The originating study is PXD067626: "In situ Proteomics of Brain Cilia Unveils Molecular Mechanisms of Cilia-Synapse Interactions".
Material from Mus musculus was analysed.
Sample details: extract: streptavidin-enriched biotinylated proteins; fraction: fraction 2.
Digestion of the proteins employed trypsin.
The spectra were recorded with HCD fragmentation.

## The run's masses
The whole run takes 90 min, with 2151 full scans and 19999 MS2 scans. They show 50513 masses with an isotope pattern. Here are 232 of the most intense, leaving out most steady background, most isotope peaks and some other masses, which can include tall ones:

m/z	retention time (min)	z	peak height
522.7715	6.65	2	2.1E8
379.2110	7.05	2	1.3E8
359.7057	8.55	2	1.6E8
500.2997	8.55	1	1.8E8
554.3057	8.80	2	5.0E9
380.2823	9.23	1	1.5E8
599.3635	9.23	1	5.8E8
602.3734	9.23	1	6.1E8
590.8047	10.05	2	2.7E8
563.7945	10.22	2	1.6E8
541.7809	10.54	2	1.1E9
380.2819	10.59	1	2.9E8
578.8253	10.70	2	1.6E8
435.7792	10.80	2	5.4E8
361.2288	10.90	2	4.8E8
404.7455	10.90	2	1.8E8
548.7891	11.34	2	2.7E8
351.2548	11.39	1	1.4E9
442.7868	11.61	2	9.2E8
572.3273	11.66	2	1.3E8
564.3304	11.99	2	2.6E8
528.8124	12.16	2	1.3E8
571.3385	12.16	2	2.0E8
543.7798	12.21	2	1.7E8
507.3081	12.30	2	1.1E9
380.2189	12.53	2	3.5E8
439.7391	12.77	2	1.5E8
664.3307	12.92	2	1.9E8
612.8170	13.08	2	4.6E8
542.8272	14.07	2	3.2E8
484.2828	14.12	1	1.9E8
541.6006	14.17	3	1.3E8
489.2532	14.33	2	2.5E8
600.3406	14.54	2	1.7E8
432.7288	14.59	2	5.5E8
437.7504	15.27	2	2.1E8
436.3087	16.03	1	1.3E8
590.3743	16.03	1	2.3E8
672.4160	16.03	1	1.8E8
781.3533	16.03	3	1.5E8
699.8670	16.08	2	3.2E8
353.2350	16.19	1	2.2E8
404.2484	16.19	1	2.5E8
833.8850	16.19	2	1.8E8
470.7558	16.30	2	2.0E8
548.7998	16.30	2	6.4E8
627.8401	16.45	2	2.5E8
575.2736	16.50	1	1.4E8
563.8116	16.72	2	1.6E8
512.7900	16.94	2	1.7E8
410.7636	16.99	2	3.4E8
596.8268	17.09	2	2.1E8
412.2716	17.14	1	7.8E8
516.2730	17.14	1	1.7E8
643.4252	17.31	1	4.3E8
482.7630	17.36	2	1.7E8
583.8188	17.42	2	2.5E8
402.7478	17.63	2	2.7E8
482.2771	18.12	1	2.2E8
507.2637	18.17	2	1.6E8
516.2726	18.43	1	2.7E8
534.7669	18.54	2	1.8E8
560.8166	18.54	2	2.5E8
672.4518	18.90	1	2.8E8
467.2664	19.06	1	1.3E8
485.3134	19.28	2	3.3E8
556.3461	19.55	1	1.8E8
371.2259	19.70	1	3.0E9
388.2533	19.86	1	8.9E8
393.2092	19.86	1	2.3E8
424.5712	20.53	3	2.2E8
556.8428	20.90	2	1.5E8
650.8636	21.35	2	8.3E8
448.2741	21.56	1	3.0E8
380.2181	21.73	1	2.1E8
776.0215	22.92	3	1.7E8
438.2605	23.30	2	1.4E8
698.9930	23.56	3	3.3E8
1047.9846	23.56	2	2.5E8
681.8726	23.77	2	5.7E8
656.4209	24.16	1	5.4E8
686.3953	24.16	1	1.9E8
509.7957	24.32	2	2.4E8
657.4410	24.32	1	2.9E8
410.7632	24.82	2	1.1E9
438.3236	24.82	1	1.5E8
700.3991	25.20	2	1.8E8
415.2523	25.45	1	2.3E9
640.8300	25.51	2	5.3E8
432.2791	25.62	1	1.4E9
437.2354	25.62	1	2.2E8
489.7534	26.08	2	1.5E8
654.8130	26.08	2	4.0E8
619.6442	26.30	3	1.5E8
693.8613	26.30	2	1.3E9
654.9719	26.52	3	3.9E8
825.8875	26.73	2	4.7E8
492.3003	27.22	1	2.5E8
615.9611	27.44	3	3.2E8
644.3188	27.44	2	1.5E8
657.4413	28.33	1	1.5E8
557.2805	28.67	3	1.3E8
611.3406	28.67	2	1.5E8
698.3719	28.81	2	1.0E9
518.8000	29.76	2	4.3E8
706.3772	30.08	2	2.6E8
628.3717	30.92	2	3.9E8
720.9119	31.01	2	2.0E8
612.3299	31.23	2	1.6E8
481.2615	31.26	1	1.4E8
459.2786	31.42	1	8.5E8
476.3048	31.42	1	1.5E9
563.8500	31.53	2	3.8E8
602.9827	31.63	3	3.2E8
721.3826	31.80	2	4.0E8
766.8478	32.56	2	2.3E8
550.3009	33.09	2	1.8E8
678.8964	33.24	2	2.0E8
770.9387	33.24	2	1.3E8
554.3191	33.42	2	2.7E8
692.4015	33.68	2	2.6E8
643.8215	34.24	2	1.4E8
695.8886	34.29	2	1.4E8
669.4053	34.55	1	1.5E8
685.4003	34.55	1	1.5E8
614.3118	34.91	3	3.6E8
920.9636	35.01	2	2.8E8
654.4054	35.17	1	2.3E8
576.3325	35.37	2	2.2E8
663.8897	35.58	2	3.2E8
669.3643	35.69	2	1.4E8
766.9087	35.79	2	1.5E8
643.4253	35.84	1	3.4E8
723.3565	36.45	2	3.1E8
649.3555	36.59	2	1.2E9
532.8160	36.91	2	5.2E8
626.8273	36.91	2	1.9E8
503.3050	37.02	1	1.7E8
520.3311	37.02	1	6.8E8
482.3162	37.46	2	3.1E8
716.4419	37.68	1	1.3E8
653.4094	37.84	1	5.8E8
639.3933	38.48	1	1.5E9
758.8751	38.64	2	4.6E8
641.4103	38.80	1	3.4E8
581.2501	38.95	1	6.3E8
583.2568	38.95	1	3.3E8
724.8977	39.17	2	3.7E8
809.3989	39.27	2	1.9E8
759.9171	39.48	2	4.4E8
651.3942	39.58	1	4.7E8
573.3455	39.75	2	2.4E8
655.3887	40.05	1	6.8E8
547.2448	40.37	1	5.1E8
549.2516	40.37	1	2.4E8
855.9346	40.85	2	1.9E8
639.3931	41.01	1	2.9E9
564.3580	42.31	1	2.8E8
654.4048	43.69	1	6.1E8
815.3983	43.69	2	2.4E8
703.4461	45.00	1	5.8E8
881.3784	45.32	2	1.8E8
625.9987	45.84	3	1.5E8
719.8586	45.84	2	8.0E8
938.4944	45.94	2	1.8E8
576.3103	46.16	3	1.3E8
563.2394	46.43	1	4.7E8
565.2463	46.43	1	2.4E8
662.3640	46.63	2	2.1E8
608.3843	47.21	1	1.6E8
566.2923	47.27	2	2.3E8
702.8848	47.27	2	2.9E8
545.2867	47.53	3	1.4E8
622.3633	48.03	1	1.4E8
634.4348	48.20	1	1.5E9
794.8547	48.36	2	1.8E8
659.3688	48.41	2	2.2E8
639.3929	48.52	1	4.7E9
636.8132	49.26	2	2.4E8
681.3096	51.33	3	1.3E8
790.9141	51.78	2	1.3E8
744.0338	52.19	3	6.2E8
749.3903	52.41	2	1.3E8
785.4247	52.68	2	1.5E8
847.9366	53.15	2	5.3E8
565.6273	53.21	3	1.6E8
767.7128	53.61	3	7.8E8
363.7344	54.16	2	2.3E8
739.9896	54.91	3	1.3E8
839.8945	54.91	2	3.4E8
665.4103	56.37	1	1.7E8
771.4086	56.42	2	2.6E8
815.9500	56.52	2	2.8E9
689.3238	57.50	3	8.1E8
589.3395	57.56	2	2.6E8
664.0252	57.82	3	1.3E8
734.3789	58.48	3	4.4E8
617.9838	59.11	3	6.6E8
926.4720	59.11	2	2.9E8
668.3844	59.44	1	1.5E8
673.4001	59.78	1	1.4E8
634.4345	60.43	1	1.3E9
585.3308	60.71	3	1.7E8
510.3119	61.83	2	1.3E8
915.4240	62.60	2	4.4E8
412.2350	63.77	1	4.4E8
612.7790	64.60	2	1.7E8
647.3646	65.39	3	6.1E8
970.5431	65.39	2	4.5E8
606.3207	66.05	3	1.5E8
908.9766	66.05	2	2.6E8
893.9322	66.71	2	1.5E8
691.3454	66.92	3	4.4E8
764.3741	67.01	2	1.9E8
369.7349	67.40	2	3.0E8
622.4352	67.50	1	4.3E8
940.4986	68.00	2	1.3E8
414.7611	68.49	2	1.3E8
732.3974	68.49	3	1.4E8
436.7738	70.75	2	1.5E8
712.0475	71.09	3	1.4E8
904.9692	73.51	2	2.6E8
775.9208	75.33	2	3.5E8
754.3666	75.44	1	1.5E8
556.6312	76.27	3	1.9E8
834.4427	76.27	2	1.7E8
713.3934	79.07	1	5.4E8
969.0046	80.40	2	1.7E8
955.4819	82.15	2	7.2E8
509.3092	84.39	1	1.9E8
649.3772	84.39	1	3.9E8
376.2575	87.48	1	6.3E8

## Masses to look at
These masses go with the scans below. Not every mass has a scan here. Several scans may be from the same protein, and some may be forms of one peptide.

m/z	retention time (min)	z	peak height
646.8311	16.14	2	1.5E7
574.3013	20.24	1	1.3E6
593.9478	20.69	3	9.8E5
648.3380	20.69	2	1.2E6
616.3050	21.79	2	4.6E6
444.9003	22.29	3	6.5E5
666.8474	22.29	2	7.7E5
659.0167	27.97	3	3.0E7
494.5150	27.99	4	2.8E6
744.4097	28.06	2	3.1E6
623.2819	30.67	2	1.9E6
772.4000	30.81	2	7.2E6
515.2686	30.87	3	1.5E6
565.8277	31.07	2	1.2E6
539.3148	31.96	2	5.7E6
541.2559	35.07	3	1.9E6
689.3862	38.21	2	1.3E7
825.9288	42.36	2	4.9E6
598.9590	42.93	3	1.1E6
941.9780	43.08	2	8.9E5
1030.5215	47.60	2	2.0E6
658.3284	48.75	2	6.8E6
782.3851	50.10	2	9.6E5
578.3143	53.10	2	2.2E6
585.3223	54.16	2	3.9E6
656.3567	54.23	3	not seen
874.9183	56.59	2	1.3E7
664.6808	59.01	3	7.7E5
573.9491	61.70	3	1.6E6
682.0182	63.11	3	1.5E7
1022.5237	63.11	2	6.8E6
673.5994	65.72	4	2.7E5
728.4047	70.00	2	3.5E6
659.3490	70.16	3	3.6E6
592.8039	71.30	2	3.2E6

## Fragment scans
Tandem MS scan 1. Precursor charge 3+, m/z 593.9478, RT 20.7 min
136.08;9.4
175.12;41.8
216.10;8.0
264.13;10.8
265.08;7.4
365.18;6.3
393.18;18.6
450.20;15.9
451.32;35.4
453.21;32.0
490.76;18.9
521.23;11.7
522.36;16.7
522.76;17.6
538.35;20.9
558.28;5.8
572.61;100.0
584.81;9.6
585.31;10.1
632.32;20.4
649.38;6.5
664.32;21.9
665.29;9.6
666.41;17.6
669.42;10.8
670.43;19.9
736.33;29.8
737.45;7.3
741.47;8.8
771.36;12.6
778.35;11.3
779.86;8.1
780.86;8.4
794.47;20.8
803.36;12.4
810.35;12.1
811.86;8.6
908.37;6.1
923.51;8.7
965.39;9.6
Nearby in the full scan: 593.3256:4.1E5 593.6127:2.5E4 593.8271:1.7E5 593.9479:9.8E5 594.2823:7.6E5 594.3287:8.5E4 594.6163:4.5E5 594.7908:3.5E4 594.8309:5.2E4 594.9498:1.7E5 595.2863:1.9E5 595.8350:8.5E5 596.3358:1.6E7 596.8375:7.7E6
Best match: [+304.2071]-RYTM[+15.9949]GDAPDYDR
Certainty: high, 90%
Fragment ions: 136.08 immonium Y | 175.12 y1 | 453.21 y3 | 522.76 b6²⁺ | 558.28 b7²⁺ | 572.61 parent-CH4SO³⁺ | 664.32 b9²⁺ | 665.29 y5 | 736.33 y6 | 803.36 b11²⁺ | 908.37 y8

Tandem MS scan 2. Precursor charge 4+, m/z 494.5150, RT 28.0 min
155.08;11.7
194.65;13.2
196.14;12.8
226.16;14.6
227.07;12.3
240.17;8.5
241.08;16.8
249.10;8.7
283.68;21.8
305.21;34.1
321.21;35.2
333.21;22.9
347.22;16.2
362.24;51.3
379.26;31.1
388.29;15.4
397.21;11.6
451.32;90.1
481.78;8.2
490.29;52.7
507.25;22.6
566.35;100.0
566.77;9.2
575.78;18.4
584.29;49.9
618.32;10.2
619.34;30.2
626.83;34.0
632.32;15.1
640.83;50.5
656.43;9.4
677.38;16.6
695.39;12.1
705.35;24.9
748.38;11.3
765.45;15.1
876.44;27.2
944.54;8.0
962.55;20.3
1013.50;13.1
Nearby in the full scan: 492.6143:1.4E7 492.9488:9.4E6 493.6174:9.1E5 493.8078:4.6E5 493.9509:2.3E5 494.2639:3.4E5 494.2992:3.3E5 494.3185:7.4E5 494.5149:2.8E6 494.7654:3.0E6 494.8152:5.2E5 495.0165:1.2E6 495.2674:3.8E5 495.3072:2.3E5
Best match: [+304.2071]-GQEEQHPGLEDK[+304.2071]
Certainty: very high, 99%
Fragment ions: 155.08 internal PG | 226.16 y1²⁺ | 283.68 y2²⁺ | 305.21 cleaved tag | 362.24 b1 | 397.21 internal PGLE | 451.32 y1 | 481.78 y6²⁺ | 490.29 b2 | 507.25 b6²⁺ | 566.35 y2 | 575.78 b8-NH3²⁺ | 584.29 b8²⁺ | 619.34 b3 | 632.32 b9-NH3²⁺ | 640.83 b9²⁺ | 677.38 y3-H2O | 695.39 y3 | 705.35 b10²⁺ | 748.38 b4 | 876.44 b5 | 944.54 y6-H2O | 962.55 y6 | 1013.50 b6

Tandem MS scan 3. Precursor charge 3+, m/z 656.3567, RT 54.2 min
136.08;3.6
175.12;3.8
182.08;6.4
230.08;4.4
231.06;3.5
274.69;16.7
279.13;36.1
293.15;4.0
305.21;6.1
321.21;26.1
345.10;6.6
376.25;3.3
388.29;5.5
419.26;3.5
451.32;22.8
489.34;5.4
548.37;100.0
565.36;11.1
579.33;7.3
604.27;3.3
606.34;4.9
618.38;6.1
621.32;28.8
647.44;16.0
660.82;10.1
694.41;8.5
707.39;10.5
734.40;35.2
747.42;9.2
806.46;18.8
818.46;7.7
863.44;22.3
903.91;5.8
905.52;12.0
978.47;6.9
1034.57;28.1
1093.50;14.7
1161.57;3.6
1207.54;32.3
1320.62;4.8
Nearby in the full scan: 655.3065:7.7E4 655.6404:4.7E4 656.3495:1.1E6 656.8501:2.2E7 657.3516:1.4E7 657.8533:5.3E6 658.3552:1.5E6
Best match: [+304.2071]-NSDIEDDNIVPK[+304.2071]
Certainty: very high, 99%
Fragment ions: 230.08 internal DN | 231.06 internal DD | 274.69 y2²⁺ | 305.21 cleaved tag | 345.10 internal DDN | 419.26 b1 | 451.32 y1 | 548.37 y2 | 621.32 b3 | 647.44 y3 | 734.40 b4 | 863.44 b5 | 978.47 b6 | 1093.50 b7 | 1207.54 b8 | 1320.62 b9

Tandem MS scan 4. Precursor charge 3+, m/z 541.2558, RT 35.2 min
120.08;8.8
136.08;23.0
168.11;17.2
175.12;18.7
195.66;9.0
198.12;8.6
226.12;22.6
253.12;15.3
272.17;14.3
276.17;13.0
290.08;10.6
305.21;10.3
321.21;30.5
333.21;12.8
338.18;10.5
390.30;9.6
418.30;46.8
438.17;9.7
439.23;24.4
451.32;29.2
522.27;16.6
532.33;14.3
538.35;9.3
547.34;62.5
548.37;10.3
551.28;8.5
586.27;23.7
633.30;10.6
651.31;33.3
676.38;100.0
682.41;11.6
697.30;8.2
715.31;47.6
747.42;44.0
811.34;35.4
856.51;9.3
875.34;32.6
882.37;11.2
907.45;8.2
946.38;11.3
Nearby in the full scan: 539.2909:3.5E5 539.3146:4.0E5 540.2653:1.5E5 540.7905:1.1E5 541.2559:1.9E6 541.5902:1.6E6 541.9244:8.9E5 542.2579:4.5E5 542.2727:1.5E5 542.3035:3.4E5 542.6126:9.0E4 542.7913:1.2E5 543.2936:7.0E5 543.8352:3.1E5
Best match: [+304.2071]-IEEAC[+57.0215]EM[+15.9949]YTR
Certainty: very high, 99%
Fragment ions: 136.08 immonium Y | 175.12 y1 | 276.17 y2 | 290.08 internal C[+57.0215]E | 305.21 cleaved tag | 390.30 a1 | 418.30 b1 | 438.17 y6²⁺ | 439.23 y3 | 522.27 y4-CH4SO | 547.34 b2 | 586.27 y4 | 651.31 y5-CH4SO | 676.38 b3 | 697.30 y5-H2O | 715.31 y5 | 747.42 b4 | 811.34 y6-CH4SO | 875.34 y6 | 882.37 y7-CH4SO | 907.45 b5 | 946.38 y7

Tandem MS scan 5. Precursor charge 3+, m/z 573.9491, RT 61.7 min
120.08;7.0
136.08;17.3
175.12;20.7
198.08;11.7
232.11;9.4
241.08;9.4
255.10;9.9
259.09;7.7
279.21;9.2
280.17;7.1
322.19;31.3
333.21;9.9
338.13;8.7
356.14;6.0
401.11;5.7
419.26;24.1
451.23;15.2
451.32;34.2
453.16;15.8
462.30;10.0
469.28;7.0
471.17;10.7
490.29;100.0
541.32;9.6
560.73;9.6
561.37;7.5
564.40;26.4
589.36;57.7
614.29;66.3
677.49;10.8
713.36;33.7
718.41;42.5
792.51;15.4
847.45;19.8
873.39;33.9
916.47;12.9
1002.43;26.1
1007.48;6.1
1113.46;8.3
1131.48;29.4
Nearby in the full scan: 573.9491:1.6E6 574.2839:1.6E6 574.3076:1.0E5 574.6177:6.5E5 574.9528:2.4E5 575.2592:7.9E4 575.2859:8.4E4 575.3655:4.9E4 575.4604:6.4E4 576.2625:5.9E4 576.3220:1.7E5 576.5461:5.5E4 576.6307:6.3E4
Best match: [+304.2071]-NAVEEC[+57.0215]VYEFR
Certainty: very high, 99%
Fragment ions: 120.08 immonium F | 136.08 immonium Y | 175.12 y1 | 241.08 internal EE-H2O | 259.09 internal EE | 322.19 y2 | 419.26 b1 | 451.23 y3 | 462.30 a2 | 490.29 b2 | 561.37 a3 | 589.36 b3 | 614.29 y4 | 713.36 y5 | 718.41 b4 | 847.45 b5 | 873.39 y6 | 1002.43 y7 | 1007.48 b6 | 1113.46 y8-H2O | 1131.48 y8

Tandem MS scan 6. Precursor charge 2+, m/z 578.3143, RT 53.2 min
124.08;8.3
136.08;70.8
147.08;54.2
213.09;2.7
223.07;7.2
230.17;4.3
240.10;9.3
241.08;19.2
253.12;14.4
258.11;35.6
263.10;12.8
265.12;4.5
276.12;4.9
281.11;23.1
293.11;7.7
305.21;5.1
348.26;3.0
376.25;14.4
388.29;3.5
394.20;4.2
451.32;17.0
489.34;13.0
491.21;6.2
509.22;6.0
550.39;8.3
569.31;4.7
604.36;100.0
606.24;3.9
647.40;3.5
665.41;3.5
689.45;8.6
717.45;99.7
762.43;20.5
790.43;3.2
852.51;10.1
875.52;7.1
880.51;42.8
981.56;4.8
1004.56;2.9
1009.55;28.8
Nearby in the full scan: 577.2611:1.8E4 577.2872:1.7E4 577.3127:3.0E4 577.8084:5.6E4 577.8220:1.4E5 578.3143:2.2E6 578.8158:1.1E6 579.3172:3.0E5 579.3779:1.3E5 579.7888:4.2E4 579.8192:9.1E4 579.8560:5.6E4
Best match: [+304.2071]-AIDIYEQ
Certainty: very high, 99%
Fragment ions: 136.08 immonium Y | 147.08 y1 | 258.11 y2-H2O | 265.12 internal YE-CO | 276.12 y2 | 293.11 internal YE | 305.21 cleaved tag | 348.26 a1 | 376.25 b1 | 489.34 b2 | 569.31 parent-H2O²⁺ | 604.36 b3 | 689.45 a4 | 717.45 b4 | 852.51 a5 | 880.51 b5 | 981.56 a6 | 1009.55 b6

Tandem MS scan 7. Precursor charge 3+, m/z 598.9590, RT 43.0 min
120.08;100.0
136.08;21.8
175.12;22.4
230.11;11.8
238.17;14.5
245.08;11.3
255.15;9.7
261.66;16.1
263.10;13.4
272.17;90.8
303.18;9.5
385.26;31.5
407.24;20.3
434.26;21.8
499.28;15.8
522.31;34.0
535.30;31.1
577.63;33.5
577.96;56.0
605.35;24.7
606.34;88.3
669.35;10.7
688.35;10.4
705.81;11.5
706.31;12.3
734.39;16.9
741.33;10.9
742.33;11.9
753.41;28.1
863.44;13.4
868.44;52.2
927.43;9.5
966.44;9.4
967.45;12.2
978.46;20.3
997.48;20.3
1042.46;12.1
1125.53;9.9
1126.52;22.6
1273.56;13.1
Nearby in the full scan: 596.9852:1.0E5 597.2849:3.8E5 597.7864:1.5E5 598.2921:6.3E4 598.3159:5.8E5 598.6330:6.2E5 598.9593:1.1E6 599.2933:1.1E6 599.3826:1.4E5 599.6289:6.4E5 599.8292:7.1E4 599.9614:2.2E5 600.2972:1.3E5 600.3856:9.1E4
Best match: [+304.2071]-ETAFDEEM[+15.9949]HLPR
Certainty: very high, 99%
Fragment ions: 120.08 immonium F | 175.12 y1 | 245.08 internal DE | 255.15 y2-NH3 | 261.66 y4²⁺ | 263.10 internal FD | 272.17 y2 | 385.26 y3 | 434.26 b1 | 522.31 y4 | 535.30 b2 | 577.63 parent-CH4SO³⁺ | 577.96 parent-CH4SO³⁺ M+1 | 605.35 y5-CH4SO | 606.34 b3 | 669.35 y5 | 705.81 b9²⁺ | 706.31 b9²⁺ M+1 | 734.39 y6-CH4SO | 753.41 b4 | 863.44 y7-CH4SO | 868.44 b5 | 927.43 y7 | 978.46 y8-CH4SO | 997.48 b6 | 1042.46 y8 | 1125.53 y9-CH4SO | 1126.52 b7 | 1273.56 b8

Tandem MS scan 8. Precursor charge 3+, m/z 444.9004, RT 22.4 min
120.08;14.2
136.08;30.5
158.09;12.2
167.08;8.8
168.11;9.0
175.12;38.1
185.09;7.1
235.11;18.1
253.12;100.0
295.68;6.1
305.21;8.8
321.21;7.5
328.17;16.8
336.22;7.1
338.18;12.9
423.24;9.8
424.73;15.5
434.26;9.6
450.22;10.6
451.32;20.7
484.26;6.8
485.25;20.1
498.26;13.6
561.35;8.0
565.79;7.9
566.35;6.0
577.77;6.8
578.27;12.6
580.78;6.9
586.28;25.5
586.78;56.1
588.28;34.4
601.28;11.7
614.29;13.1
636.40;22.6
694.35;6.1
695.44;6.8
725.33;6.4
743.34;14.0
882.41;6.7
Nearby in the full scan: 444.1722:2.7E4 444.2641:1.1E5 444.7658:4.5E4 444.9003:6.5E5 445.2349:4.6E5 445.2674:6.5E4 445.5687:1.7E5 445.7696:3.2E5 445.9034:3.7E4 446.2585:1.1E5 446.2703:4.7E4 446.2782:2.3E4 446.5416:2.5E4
Best match: [+304.2071]-EREEFYR
Certainty: very high, 99%
Fragment ions: 120.08 immonium F | 136.08 immonium Y | 158.09 y1-NH3 | 175.12 y1 | 295.68 b2²⁺ | 305.21 cleaved tag | 338.18 y2 | 424.73 b4²⁺ | 434.26 b1 | 450.22 y6²⁺ | 485.25 y3 | 498.26 b5²⁺ | 614.29 y4 | 725.33 y5-H2O | 743.34 y5 | 882.41 y6-NH3

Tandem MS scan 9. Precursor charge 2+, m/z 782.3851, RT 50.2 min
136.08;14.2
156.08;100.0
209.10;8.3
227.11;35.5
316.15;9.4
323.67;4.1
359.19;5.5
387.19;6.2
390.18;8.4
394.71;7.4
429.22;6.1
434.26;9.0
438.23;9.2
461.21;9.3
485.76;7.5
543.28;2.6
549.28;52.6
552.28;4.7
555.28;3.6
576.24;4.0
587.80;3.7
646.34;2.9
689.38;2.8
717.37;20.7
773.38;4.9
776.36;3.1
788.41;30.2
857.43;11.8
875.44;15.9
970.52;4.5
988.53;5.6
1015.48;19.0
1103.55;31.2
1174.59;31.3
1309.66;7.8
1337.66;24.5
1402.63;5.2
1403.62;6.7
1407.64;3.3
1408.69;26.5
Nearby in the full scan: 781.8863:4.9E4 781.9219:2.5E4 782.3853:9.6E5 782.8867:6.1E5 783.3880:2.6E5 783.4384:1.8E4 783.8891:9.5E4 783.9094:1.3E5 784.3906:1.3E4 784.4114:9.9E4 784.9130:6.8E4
Best match: [+304.2071]-EDPAASLDAYAH
Certainty: very high, 99%
Fragment ions: 136.08 immonium Y | 156.08 y1 | 209.10 y2-H2O | 227.11 y2 | 316.15 internal SLD | 387.19 internal ASLD | 390.18 y3 | 434.26 b1 | 461.21 y4 | 549.28 b2 | 555.28 internal PAASLD | 576.24 y5 | 646.34 b3 | 689.38 a4 | 717.37 b4 | 773.38 parent-H2O²⁺ | 776.36 y7 | 788.41 b5 | 857.43 b6-H2O | 875.44 b6 | 970.52 b7-H2O | 988.53 b7 | 1015.48 y10 | 1103.55 b8 | 1174.59 b9 | 1309.66 a10 | 1337.66 b10 | 1408.69 b11

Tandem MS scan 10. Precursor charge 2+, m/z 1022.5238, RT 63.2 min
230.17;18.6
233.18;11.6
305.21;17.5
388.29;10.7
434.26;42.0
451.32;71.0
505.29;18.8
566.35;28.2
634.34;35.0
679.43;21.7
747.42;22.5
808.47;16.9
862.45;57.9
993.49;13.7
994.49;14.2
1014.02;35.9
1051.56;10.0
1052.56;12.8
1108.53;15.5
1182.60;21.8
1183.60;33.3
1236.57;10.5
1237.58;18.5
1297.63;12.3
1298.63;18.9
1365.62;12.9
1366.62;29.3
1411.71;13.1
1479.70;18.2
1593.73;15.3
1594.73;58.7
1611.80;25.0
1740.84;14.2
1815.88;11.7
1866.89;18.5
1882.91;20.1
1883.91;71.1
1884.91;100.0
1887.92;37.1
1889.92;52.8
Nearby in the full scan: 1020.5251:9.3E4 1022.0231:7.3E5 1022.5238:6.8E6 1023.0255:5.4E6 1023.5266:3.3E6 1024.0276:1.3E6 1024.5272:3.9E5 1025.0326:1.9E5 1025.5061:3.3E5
Best match: [+304.2071]-EAELDMNEELDK[+304.2071]
Certainty: very high, 99%
Fragment ions: 305.21 cleaved tag | 434.26 b1 | 451.32 y1 | 505.29 b2 | 566.35 y2 | 634.34 b3 | 679.43 y3 | 747.42 b4 | 808.47 y4 | 862.45 b5 | 993.49 b6 | 994.49 b6 M+1 | 1051.56 y6 | 1052.56 y6 M+1 | 1182.60 y7 | 1236.57 b8 | 1297.63 y8 | 1298.63 y8 M+1 | 1365.62 b9 | 1593.73 b11

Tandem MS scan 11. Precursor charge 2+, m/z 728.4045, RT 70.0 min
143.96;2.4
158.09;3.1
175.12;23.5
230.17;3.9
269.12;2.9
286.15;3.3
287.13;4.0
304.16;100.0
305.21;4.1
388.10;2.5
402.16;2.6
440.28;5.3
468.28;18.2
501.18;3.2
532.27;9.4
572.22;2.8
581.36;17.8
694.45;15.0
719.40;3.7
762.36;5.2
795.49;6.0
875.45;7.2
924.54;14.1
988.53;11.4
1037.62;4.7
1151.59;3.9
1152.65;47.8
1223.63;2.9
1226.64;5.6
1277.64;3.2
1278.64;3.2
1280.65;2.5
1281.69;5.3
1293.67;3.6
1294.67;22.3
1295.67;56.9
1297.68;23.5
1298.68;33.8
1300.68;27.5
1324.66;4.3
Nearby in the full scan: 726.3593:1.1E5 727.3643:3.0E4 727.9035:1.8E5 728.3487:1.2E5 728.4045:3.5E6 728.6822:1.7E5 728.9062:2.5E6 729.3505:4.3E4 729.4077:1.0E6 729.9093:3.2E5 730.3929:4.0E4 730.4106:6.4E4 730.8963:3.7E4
Best match: [+304.2071]-YIITELDER
Certainty: very high, 99%
Fragment ions: 158.09 y1-NH3 | 175.12 y1 | 286.15 y2-H2O | 287.13 y2-NH3 | 304.16 y2 | 305.21 cleaved tag | 402.16 y3-NH3 | 440.28 a1 | 468.28 b1 | 532.27 y4 | 581.36 b2 | 694.45 b3 | 719.40 parent-H2O²⁺ | 762.36 y6 | 795.49 b4 | 875.45 y7 | 924.54 b5 | 988.53 y8 | 1037.62 b6 | 1152.65 b7 | 1281.69 b8

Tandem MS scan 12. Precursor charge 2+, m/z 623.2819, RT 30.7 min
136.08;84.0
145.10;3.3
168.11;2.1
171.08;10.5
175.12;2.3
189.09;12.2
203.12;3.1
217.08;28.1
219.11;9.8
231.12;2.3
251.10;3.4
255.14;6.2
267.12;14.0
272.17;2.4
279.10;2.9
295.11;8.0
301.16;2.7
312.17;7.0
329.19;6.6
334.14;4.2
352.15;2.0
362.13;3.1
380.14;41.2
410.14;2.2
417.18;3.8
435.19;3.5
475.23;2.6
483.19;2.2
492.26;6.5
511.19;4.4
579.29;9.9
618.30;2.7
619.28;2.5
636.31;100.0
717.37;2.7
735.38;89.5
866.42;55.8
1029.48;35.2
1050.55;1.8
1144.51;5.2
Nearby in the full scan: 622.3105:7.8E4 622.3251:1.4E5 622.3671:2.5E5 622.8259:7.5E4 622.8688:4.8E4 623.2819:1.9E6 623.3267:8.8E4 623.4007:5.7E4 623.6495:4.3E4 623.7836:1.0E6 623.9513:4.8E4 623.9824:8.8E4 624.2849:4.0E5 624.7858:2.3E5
Best match: no peptide assigned

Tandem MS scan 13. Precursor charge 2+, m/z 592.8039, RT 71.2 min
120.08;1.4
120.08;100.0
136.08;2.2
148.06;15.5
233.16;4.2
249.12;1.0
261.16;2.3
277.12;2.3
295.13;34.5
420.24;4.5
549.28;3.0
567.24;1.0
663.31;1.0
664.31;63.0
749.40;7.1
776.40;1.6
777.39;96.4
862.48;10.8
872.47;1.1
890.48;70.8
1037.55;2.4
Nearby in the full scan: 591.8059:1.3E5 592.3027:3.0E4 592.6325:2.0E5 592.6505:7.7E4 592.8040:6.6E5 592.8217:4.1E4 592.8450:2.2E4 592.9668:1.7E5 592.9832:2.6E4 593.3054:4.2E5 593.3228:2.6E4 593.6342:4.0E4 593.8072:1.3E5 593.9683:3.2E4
Best match: [+304.2071]-DEDLLFE
Certainty: very high, 99%
Fragment ions: 120.08 immonium F | 148.06 y1 | 233.16 internal LF-CO | 261.16 internal LF | 277.12 y2-H2O | 295.13 y2 | 420.24 b1 | 549.28 b2 | 664.31 b3 | 749.40 a4 | 777.39 b4 | 862.48 a5 | 872.47 b5-H2O | 890.48 b5 | 1037.55 b6

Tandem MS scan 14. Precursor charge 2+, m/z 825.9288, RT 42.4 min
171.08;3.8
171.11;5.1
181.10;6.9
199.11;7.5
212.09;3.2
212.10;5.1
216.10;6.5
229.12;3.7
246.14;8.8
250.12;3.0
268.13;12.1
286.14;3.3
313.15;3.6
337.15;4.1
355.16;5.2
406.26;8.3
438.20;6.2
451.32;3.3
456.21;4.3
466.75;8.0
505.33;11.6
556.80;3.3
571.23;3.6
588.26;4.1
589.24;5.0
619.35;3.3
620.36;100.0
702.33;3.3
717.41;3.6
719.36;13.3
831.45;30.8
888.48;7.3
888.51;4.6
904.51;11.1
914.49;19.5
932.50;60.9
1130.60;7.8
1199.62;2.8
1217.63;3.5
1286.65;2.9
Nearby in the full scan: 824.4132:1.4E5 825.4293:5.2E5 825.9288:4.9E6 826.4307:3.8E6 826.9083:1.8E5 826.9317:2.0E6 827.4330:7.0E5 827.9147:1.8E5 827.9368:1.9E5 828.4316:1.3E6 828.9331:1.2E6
Best match: [+304.2071]-TVDPNTPTSSTNL
Certainty: very high, 99%
Fragment ions: 171.11 internal TP-CO | 181.10 internal TP-H2O | 199.11 internal TP | 212.10 internal PN | 216.10 internal NT | 229.12 y2-NH3 | 246.14 y2 | 268.13 internal PTS-H2O | 286.14 internal PTS | 313.15 internal PNT | 406.26 b1 | 505.33 b2 | 588.26 internal PTSSTN | 620.36 b3 | 702.33 y7-NH3 | 717.41 b4 | 719.36 y7 | 831.45 b5 | 904.51 a6 | 914.49 b6-H2O | 932.50 b6 | 1130.60 b8 | 1199.62 b9-H2O | 1217.63 b9 | 1286.65 b10-H2O

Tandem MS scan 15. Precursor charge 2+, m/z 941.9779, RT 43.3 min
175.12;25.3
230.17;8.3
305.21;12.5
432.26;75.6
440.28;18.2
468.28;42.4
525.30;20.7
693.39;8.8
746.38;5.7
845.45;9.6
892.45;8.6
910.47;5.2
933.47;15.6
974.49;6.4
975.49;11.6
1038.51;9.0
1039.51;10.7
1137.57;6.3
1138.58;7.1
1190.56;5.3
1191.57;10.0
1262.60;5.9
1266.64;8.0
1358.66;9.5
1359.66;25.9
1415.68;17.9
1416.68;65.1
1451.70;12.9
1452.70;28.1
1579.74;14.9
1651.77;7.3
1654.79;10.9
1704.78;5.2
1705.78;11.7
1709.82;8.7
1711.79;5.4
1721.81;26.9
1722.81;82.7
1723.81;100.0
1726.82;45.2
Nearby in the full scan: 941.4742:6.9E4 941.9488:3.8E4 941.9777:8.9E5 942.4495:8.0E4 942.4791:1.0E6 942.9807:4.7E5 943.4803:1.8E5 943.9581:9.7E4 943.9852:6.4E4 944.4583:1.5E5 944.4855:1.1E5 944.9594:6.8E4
Best match: [+304.2071]-YGPASEEVQADSGIR
Certainty: very high, 99%
Fragment ions: 175.12 y1 | 305.21 cleaved tag | 432.26 y4 | 440.28 a1 | 468.28 b1 | 525.30 b2 | 693.39 b4 | 746.38 y7 | 845.45 y8 | 974.49 y9 | 1038.51 b7 | 1039.51 b7 M+1 | 1137.57 b8 | 1138.58 b8 M+1 | 1190.56 y11 | 1358.66 y13 | 1415.68 y14 | 1451.70 b11

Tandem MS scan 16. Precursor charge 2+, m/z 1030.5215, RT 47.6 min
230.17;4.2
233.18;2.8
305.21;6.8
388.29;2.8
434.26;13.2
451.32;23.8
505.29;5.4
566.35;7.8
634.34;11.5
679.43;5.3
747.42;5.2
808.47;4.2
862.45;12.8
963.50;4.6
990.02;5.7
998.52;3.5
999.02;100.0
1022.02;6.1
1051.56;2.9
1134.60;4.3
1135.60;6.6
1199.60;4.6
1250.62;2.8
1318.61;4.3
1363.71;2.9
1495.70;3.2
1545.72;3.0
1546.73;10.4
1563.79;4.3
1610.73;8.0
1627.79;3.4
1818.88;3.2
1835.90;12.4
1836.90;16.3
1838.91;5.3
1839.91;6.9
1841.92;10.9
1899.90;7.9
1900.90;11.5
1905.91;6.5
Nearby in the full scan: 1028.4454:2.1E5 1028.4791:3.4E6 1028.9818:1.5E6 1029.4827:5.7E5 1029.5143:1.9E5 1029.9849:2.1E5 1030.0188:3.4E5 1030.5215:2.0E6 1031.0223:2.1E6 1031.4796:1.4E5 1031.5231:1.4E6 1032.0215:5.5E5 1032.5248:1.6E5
Against scan 10, the neutral mass is about 16.00 Da heavier. The peaks in common include that scan's b3, b4, b5, y1, y2, y3, y4 and y6.
Best match: [+304.2071]-EAELDM[+15.9949]NEELDK[+304.2071]
Certainty: very high, 99%
Fragment ions: 305.21 cleaved tag | 434.26 b1 | 451.32 y1 | 505.29 b2 | 566.35 y2 | 634.34 b3 | 679.43 y3 | 747.42 b4 | 808.47 y4 | 862.45 b5 | 998.52 parent-CH4SO²⁺ | 1051.56 y6 | 1134.60 y7-CH4SO | 1545.72 b11-CH4SO

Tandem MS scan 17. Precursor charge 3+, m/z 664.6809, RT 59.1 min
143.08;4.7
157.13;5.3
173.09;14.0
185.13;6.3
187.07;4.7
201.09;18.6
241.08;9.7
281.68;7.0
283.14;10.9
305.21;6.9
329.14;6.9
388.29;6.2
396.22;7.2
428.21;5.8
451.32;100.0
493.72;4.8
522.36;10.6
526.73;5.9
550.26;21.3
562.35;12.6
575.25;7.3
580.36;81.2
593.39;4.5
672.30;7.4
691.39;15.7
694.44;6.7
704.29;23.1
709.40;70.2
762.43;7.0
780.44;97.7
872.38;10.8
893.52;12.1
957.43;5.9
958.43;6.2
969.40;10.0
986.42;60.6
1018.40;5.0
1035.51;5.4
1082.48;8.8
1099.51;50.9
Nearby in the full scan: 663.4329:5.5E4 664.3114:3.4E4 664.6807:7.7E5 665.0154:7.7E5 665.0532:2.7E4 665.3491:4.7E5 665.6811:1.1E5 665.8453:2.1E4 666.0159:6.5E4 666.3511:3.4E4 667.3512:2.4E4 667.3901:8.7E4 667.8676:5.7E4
Best match: AAGEVM[+15.9949]EPANLLAEEK[+304.2071]
Certainty: very high, 99%
Fragment ions: 143.08 b2 | 157.13 internal LA-CO | 173.09 internal AE-CO | 185.13 internal LA | 187.07 internal GE | 201.09 internal AE | 281.68 y2-H2O²⁺ | 283.14 internal PAN | 305.21 cleaved tag | 329.14 b4 | 396.22 internal PANL | 428.21 b5 | 451.32 y1 | 562.35 y2-H2O | 575.25 b6 | 580.36 y2 | 691.39 y3-H2O | 704.29 b7 | 709.40 y3 | 762.43 y4-H2O | 780.44 y4 | 872.38 b9 | 893.52 y5 | 958.43 a10 | 969.40 b10-NH3 | 986.42 b10 | 1035.51 b11-CH4SO | 1082.48 b11-NH3 | 1099.51 b11

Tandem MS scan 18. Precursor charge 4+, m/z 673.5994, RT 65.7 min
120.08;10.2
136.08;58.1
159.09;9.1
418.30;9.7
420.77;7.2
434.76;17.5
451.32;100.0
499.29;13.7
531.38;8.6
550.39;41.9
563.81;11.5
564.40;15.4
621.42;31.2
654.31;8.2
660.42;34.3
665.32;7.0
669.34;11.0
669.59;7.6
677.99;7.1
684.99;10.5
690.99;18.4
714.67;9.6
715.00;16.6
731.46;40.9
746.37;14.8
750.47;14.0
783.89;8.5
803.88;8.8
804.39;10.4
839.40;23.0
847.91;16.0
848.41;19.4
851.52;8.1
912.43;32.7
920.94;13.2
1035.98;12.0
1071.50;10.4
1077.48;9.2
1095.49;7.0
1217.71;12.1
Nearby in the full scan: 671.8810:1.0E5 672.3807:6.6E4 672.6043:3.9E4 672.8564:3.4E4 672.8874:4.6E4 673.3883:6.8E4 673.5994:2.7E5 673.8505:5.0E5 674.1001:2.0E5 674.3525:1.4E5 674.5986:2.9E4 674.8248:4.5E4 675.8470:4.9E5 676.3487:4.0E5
Best match: [+304.2071]-LLEAHEEQNSEAYTEAVK[+304.2071] plus a sodium ion in place of a proton (+21.982 Da), site not determined
Certainty: high, 90%
Fragment ions: 136.08 immonium Y | 418.30 b1 | 434.76 b5²⁺ | 451.32 y1 | 499.29 b6²⁺ | 531.38 b2 | 550.39 y2 | 563.81 b7²⁺ | 621.42 y3 | 654.31 y14³⁺ | 660.42 b3 | 669.34 parent-NH3⁴⁺ | 669.59 parent-NH3⁴⁺ M+1 | 677.99 y15³⁺ | 731.46 b4 | 750.47 y4 | 803.88 b11²⁺ | 804.39 b11²⁺ M+1 | 839.40 b12²⁺ | 847.91 y12²⁺ | 848.41 y12²⁺ M+1 | 851.52 y5 | 912.43 y13²⁺ | 920.94 b13²⁺ | 1035.98 b15²⁺ | 1071.50 b16²⁺

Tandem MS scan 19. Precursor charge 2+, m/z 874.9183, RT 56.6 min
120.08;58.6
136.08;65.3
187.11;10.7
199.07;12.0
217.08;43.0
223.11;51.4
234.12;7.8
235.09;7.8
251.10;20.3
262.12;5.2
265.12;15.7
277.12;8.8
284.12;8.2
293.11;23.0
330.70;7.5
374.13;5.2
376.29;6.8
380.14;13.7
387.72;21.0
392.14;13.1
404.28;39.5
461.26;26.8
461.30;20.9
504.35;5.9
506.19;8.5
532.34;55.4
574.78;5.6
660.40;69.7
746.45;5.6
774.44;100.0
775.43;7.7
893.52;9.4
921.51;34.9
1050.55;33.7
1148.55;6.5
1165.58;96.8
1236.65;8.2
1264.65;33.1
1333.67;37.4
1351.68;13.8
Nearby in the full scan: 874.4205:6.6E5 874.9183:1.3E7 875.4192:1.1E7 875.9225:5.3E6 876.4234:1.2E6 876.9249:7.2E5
Best match: [+304.2071]-VGAQNFEDVSYES
Certainty: very high, 99%
Fragment ions: 120.08 immonium F | 136.08 immonium Y | 187.11 internal VS | 217.08 y2-H2O | 223.11 internal SY-CO | 234.12 internal NF-CO | 235.09 y2 | 251.10 internal SY | 262.12 internal NF | 265.12 internal YE-CO | 277.12 internal FE | 293.11 internal YE | 374.13 internal FED-H2O | 376.29 a1 | 380.14 y3-H2O | 392.14 internal FED | 404.28 b1 | 461.30 b2 | 504.35 a3 | 506.19 internal NFED | 532.34 b3 | 660.40 b4 | 746.45 a5 | 774.44 b5 | 893.52 a6 | 921.51 b6 | 1050.55 b7 | 1148.55 b8-NH3 | 1165.58 b8 | 1236.65 a9 | 1264.65 b9 | 1333.67 b10-H2O | 1351.68 b10

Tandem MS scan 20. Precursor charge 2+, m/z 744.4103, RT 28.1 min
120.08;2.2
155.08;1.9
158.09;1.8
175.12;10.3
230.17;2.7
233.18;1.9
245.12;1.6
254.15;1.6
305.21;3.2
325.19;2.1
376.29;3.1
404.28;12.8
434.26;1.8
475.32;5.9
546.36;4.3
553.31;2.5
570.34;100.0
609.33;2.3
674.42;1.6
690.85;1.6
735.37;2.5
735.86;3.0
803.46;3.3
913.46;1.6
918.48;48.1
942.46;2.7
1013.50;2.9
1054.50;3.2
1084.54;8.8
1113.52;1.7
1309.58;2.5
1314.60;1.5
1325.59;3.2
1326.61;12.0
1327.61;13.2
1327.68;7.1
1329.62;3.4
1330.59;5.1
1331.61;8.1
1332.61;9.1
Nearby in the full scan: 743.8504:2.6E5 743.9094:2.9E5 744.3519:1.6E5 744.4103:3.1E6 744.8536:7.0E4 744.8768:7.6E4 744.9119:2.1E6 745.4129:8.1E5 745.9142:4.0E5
Best match: [+304.2071]-VAAGAEDPGVAAR
Certainty: very high, 99%
Fragment ions: 155.08 internal PG | 158.09 y1-NH3 | 175.12 y1 | 254.15 internal PGV | 305.21 cleaved tag | 325.19 internal PGVA | 376.29 a1 | 404.28 b1 | 475.32 b2 | 546.36 b3 | 553.31 y6-NH3 | 570.34 y6 | 674.42 b5 | 803.46 b6 | 918.48 b7 | 942.46 y10 | 1013.50 y11 | 1084.54 y12

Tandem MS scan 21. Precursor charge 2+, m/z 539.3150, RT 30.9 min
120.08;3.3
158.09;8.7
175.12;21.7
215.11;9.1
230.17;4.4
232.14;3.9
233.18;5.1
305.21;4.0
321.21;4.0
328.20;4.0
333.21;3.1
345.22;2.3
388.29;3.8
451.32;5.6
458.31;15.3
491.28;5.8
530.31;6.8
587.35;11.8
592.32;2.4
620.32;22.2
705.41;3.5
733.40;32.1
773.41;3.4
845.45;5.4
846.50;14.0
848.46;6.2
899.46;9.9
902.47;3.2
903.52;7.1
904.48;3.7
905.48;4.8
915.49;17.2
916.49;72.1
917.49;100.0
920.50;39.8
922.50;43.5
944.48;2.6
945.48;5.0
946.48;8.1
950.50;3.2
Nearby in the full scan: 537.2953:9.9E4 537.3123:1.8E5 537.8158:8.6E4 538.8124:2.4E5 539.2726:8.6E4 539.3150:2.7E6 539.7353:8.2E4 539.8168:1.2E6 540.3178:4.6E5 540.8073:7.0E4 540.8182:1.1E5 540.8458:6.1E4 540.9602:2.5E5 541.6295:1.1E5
Best match: [+304.2071]-GEELIGR
Certainty: low, 50%
Other candidates: [+304.2071]-GEELLGR (low, 50%)
Fragment ions for the leading candidate: 158.09 y1-NH3 | 175.12 y1 | 215.11 y2-NH3 | 232.14 y2 | 305.21 cleaved tag | 328.20 y3-NH3 | 345.22 y3 | 458.31 y4 | 491.28 b2 | 530.31 parent-H2O²⁺ | 587.35 y5 | 592.32 a3 | 620.32 b3 | 705.41 a4 | 733.40 b4 | 846.50 b5 | 903.52 b6

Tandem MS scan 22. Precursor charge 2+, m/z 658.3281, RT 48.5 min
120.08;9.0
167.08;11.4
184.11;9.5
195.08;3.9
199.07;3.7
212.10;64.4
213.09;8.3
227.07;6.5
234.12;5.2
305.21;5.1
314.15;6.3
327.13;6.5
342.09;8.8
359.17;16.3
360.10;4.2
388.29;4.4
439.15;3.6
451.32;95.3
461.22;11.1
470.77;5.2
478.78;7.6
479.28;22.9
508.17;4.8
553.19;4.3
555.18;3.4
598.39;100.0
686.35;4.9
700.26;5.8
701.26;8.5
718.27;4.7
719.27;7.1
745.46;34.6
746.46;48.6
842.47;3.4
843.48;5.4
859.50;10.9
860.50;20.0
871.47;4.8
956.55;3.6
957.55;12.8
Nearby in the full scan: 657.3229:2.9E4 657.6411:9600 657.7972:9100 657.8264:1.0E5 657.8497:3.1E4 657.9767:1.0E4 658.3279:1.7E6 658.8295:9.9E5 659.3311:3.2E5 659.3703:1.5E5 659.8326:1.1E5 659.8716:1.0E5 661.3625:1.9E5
Best match: EDDPNFFK[+304.2071]
Certainty: very high, 99%
Fragment ions: 120.08 immonium F | 184.11 internal PN-CO | 212.10 internal PN | 213.09 internal DP | 227.07 b2-H2O | 305.21 cleaved tag | 327.13 internal DPN | 342.09 b3-H2O | 359.17 internal PNF | 360.10 b3 | 439.15 b4-H2O | 451.32 y1 | 478.78 y5²⁺ | 553.19 b5-H2O | 598.39 y2 | 700.26 b6-H2O | 718.27 b6 | 745.46 y3 | 842.47 y4-NH3 | 859.50 y4 | 956.55 y5

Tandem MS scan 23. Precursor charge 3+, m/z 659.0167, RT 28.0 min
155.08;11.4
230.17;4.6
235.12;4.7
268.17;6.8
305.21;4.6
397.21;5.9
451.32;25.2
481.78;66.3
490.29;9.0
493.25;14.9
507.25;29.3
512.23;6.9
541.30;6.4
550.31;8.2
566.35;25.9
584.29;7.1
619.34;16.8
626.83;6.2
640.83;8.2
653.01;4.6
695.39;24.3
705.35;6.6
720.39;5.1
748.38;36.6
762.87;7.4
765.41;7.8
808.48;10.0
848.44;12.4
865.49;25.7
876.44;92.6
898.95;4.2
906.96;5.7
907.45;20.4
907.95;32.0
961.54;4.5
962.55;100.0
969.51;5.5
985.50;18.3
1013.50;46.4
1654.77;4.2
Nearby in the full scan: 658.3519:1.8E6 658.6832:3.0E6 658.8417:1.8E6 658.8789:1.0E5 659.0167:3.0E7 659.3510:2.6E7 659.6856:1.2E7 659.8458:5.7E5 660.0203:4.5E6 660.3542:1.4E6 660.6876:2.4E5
The same neutral mass as scan 2, in a different charge state and at about the same time. The peaks in common include scan 2's b8²⁺, b9²⁺, b10²⁺, y1, y2, y3, y6 and y6²⁺.
Best match: [+304.2071]-GQEEQHPGLEDK[+304.2071]
Certainty: very high, 99%
Fragment ions: 155.08 internal PG | 235.12 internal HP | 268.17 internal PGL | 305.21 cleaved tag | 397.21 internal PGLE | 451.32 y1 | 481.78 y6²⁺ | 490.29 b2 | 507.25 b6²⁺ | 512.23 internal PGLED | 541.30 y7-H2O²⁺ | 550.31 y7²⁺ | 566.35 y2 | 584.29 b8²⁺ | 619.34 b3 | 640.83 b9²⁺ | 653.01 parent-H2O³⁺ | 695.39 y3 | 705.35 b10²⁺ | 720.39 a4 | 748.38 b4 | 762.87 b11²⁺ | 808.48 y4 | 848.44 a5 | 865.49 y5 | 876.44 b5 | 962.55 y6 | 985.50 a6 | 1013.50 b6

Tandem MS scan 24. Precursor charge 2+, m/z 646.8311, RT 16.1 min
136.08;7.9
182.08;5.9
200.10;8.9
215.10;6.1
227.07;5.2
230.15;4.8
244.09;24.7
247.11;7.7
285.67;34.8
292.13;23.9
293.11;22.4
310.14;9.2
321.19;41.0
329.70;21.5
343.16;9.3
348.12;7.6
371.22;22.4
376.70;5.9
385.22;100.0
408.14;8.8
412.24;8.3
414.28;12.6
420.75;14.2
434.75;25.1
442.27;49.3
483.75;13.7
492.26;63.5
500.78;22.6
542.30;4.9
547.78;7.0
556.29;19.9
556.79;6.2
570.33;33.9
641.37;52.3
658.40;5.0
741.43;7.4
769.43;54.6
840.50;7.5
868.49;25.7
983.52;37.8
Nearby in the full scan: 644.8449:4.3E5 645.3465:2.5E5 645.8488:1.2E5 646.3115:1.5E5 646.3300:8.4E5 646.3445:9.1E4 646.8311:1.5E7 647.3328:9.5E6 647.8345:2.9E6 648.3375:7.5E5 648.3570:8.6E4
Best match: [+304.2071]-HQAQVDQY
Certainty: very high, 99%
Fragment ions: 136.08 immonium Y | 182.08 y1 | 200.10 internal QA | 215.10 internal VD | 244.09 internal DQ | 292.13 y2-H2O | 293.11 y2-NH3 | 310.14 y2 | 343.16 internal QVD | 376.70 b4-NH3²⁺ | 385.22 b4²⁺ | 408.14 y3-NH3 | 414.28 a1 | 434.75 b5²⁺ | 442.27 b1 | 483.75 b6-NH3²⁺ | 492.26 b6²⁺ | 547.78 b7-NH3²⁺ | 556.29 b7²⁺ | 570.33 b2 | 641.37 b3 | 741.43 a4 | 769.43 b4 | 840.50 a5 | 868.49 b5 | 983.52 b6

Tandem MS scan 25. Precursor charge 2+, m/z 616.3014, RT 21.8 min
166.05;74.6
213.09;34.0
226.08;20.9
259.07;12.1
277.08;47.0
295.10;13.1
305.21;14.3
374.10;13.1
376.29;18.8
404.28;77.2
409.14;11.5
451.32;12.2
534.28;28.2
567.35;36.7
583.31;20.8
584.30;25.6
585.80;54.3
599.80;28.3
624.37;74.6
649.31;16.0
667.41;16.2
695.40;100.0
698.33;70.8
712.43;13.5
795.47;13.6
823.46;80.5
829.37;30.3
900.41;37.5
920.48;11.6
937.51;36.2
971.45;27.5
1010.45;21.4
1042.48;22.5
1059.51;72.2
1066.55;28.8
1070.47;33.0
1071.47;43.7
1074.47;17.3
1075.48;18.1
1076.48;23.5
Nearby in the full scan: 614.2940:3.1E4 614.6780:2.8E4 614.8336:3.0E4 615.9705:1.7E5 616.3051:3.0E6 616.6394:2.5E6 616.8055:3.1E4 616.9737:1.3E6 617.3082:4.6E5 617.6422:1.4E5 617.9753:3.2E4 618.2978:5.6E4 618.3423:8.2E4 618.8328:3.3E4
Best match: [+304.2071]-VYGAQNEM[+15.9949]
Certainty: very high, 99%
Fragment ions: 166.05 y1 | 277.08 y2-H2O | 295.10 y2 | 305.21 cleaved tag | 376.29 a1 | 404.28 b1 | 409.14 y3 | 567.35 b2 | 584.30 parent-CH4SO²⁺ | 624.37 b3 | 667.41 a4 | 695.40 b4 | 795.47 a5 | 823.46 b5 | 920.48 b6-NH3 | 937.51 b6 | 1066.55 b7

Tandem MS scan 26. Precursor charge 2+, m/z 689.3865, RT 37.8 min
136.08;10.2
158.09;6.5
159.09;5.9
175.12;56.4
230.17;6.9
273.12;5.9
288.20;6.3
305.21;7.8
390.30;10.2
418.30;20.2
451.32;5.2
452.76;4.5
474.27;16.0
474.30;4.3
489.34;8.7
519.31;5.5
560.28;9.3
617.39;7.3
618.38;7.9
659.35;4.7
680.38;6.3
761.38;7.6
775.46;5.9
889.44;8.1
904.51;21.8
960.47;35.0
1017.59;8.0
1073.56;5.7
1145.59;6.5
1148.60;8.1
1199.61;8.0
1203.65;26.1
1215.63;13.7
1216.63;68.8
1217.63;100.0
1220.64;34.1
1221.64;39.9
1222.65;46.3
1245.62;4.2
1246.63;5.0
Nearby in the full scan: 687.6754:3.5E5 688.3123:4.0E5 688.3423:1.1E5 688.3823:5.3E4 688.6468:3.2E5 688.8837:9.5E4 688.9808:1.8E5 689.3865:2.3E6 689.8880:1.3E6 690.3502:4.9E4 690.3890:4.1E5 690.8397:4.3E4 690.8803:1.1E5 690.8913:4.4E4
Best match: [+304.2071]-IAQSAELADR
Certainty: very high, 99%
Fragment ions: 158.09 y1-NH3 | 175.12 y1 | 273.12 y2-NH3 | 305.21 cleaved tag | 390.30 a1 | 418.30 b1 | 474.27 y4 | 489.34 b2 | 617.39 b3 | 680.38 parent-H2O²⁺ | 761.38 y7 | 775.46 b5 | 889.44 y8 | 904.51 b6 | 960.47 y9 | 1017.59 b7 | 1203.65 b9

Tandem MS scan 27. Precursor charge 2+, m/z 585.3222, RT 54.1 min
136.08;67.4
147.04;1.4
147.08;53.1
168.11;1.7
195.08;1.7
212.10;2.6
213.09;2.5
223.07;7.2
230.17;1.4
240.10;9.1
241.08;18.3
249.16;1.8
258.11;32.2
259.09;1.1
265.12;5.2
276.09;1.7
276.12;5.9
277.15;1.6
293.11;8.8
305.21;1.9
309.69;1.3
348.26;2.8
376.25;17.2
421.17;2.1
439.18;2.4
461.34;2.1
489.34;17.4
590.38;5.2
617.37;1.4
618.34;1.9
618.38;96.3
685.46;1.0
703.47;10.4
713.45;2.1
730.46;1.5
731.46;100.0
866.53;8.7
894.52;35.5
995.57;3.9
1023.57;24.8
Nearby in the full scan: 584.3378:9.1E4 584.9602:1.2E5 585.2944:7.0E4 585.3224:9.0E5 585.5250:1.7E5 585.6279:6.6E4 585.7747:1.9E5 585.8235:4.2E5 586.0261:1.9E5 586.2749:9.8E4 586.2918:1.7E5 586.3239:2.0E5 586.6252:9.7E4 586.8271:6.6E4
Best match: [+304.2071]-AIEIYEQ
Certainty: high, 85%
Other candidates: [+304.2071]-ALELYEQ (very low, 15%)
Fragment ions for the leading candidate: 136.08 immonium Y | 147.08 y1 | 249.16 internal IY-CO | 258.11 y2-H2O | 259.09 y2-NH3 | 265.12 internal YE-CO | 276.12 y2 | 277.15 internal IY | 293.11 internal YE | 305.21 cleaved tag | 348.26 a1 | 376.25 b1 | 421.17 y3-H2O | 439.18 y3 | 461.34 a2 | 489.34 b2 | 590.38 a3 | 618.38 b3 | 703.47 a4 | 713.45 b4-H2O | 731.46 b4 | 866.53 a5 | 894.52 b5 | 995.57 a6 | 1023.57 b6

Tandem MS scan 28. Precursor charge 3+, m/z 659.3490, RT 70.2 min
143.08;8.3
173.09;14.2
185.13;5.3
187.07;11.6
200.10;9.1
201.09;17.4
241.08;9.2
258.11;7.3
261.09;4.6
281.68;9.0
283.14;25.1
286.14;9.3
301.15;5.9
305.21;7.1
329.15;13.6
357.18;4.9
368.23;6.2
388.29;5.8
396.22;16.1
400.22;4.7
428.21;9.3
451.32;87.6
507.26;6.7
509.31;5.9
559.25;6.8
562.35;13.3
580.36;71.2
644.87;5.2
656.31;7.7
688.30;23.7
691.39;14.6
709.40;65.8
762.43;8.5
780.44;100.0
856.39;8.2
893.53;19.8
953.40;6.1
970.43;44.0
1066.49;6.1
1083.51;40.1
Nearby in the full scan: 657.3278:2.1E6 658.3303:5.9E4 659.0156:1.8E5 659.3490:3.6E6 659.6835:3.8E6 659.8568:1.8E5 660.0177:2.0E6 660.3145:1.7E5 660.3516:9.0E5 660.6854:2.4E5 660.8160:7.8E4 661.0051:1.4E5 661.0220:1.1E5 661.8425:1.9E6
Relative to scan 17, the neutral mass is about 16.00 Da lighter. Recurring here: that scan's b2, b4, b5, y1, y2, y3, y4 and y5. Moved by the same mass: scan 17's b6 to 559.25, b7 to 688.30, b9 to 856.39, b10 to 970.43, b11 to 1083.51.
Best match: AAGEVMEPANLLAEEK[+304.2071]
Certainty: very high, 99%
Fragment ions: 143.08 b2 | 173.09 internal AE-CO | 185.13 internal LA | 187.07 internal GE | 200.10 b3 | 201.09 internal AE | 258.11 internal AGE | 261.09 internal ME | 281.68 y2-H2O²⁺ | 283.14 internal PAN | 286.14 internal GEV | 301.15 a4 | 305.21 cleaved tag | 329.15 b4 | 357.18 internal AGEV | 396.22 internal PANL | 400.22 a5 | 428.21 b5 | 451.32 y1 | 509.31 internal PANLL | 559.25 b6 | 562.35 y2-H2O | 580.36 y2 | 644.87 y9²⁺ | 688.30 b7 | 691.39 y3-H2O | 709.40 y3 | 762.43 y4-H2O | 780.44 y4 | 856.39 b9 | 893.53 y5 | 953.40 b10-NH3 | 970.43 b10 | 1066.49 b11-NH3 | 1083.51 b11

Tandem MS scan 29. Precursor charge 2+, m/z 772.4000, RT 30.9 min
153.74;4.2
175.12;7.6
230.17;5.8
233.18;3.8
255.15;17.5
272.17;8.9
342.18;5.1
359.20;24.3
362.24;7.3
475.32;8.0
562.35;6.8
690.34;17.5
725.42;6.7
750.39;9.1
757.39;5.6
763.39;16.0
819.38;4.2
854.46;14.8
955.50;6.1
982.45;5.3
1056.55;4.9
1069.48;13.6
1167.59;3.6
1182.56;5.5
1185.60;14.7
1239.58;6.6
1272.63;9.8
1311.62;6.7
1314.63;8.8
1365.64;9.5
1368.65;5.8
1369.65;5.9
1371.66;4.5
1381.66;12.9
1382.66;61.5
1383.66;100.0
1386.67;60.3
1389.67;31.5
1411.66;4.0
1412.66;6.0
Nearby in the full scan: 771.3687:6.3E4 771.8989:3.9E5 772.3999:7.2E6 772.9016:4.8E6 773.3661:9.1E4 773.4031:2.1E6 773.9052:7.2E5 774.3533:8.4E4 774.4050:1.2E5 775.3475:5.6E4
Best match: [+304.2071]-GLSYETTESPR
Certainty: very high, 99%
Fragment ions: 175.12 y1 | 255.15 y2-NH3 | 272.17 y2 | 342.18 y3-NH3 | 359.20 y3 | 362.24 b1 | 475.32 b2 | 562.35 b3 | 690.34 y6 | 725.42 b4 | 763.39 parent-H2O²⁺ | 819.38 y7 | 854.46 b5 | 955.50 b6 | 982.45 y8 | 1056.55 b7 | 1069.48 y9 | 1167.59 b8-H2O | 1182.56 y10 | 1185.60 b8 | 1272.63 b9

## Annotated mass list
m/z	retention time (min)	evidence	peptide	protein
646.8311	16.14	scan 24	[+304.2071]-HQAQVDQY	Rtn1
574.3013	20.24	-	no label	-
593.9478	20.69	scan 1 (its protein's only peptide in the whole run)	[+304.2071]-RYTM[+15.9949]GDAPDYDR	Gstm4 (rests on one peptide)
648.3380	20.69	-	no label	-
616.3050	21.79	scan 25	[+304.2071]-VYGAQNEM[+15.9949]	Appl2
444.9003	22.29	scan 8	[+304.2071]-EREEFYR	Atp6v1d
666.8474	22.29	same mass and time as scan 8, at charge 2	[+304.2071]-EREEFYR	Atp6v1d
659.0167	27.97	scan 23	[+304.2071]-GQEEQHPGLEDK[+304.2071]	Rtn1
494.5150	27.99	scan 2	[+304.2071]-GQEEQHPGLEDK[+304.2071]	Rtn1
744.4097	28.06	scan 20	[+304.2071]-VAAGAEDPGVAAR	Fcsk
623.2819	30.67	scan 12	no label	-
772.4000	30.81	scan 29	[+304.2071]-GLSYETTESPR	Rtn1
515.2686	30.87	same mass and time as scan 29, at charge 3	[+304.2071]-GLSYETTESPR	Rtn1
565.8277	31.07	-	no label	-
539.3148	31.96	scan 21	[+304.2071]-GEELIGR (I or L uncertain)	Macf1 (or a close relative)
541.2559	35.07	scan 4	[+304.2071]-IEEAC[+57.0215]EM[+15.9949]YTR	Napb
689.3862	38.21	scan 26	[+304.2071]-IAQSAELADR	Macf1
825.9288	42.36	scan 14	[+304.2071]-TVDPNTPTSSTNL	Cpt1c
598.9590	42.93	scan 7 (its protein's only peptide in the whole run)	[+304.2071]-ETAFDEEM[+15.9949]HLPR	Gprc5b (rests on one peptide)
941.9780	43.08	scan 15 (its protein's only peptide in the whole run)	[+304.2071]-YGPASEEVQADSGIR	Arhgef12 (rests on one peptide)
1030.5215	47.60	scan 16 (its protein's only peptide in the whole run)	[+304.2071]-EAELDM[+15.9949]NEELDK[+304.2071]	Pafah1b1 (rests on one peptide)
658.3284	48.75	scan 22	EDDPNFFK[+304.2071]	Glud1
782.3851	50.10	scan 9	[+304.2071]-EDPAASLDAYAH	Cpt1c
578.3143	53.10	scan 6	[+304.2071]-AIDIYEQ	Napa
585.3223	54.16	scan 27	[+304.2071]-AIEIYEQ	Napb (or a close relative)
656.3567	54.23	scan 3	[+304.2071]-NSDIEDDNIVPK[+304.2071]	Appl2
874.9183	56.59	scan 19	[+304.2071]-VGAQNFEDVSYES	Thop1
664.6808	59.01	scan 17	AAGEVM[+15.9949]EPANLLAEEK[+304.2071]	Atp6v1d
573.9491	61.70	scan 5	[+304.2071]-NAVEEC[+57.0215]VYEFR	Hsph1
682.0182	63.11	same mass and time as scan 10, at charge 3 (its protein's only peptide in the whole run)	[+304.2071]-EAELDMNEELDK[+304.2071]	Pafah1b1 (rests on one peptide)
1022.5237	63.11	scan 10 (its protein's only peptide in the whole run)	[+304.2071]-EAELDMNEELDK[+304.2071]	Pafah1b1 (rests on one peptide)
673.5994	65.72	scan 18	[+304.2071]-LLEAHEEQNSEAYTEAVK[+304.2071], carrying a sodium ion in place of a proton (+21.982 Da) at an undetermined site	Napb
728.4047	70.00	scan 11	[+304.2071]-YIITELDER	Atp6v1d
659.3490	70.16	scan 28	AAGEVMEPANLLAEEK[+304.2071]	Atp6v1d
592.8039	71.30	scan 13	[+304.2071]-DEDLLFE	Atp6v1d

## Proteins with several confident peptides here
- Scans 2, 23, 24 and 29: 3 peptides of Reticulon-1 (Rtn1, Q8K0T0). These scans cover residues 207-218, 365-375 and 746-753 of its 780 residues.
- Scans 3 and 25: 2 peptides of DCC-interacting protein 13-beta (Appl2, Q8K3G9). These scans cover residues 47-54 and 419-430 of its 662 residues.
- Scans 4, 18 and 27: 3 peptides of Beta-soluble NSF attachment protein (Napb, P28663). These scans cover residues 38-47, 181-187 and 247-264 of its 298 residues. 1 of the peptides could also come from a close relative.
- Scans 8, 11, 13, 17 and 28: 4 peptides of V-type proton ATPase subunit D (Atp6v1d, P57746). These scans cover residues 186-201 and 225-247 of its 247 residues.
- Scans 9 and 14: 2 peptides of Palmitoyl thioesterase CPT1C (Cpt1c, Q8BGD5). These scans cover residues 426-437 and 786-798 of its 798 residues.
- Scans 21 and 26: 2 peptides of Microtubule-actin cross-linking factor 1, isoforms 1/2/3/4 (Macf1, Q9QXZ0). These scans cover residues 5370-5379 and 5911-5917 of its 7354 residues. 1 of the peptides could also come from a close relative.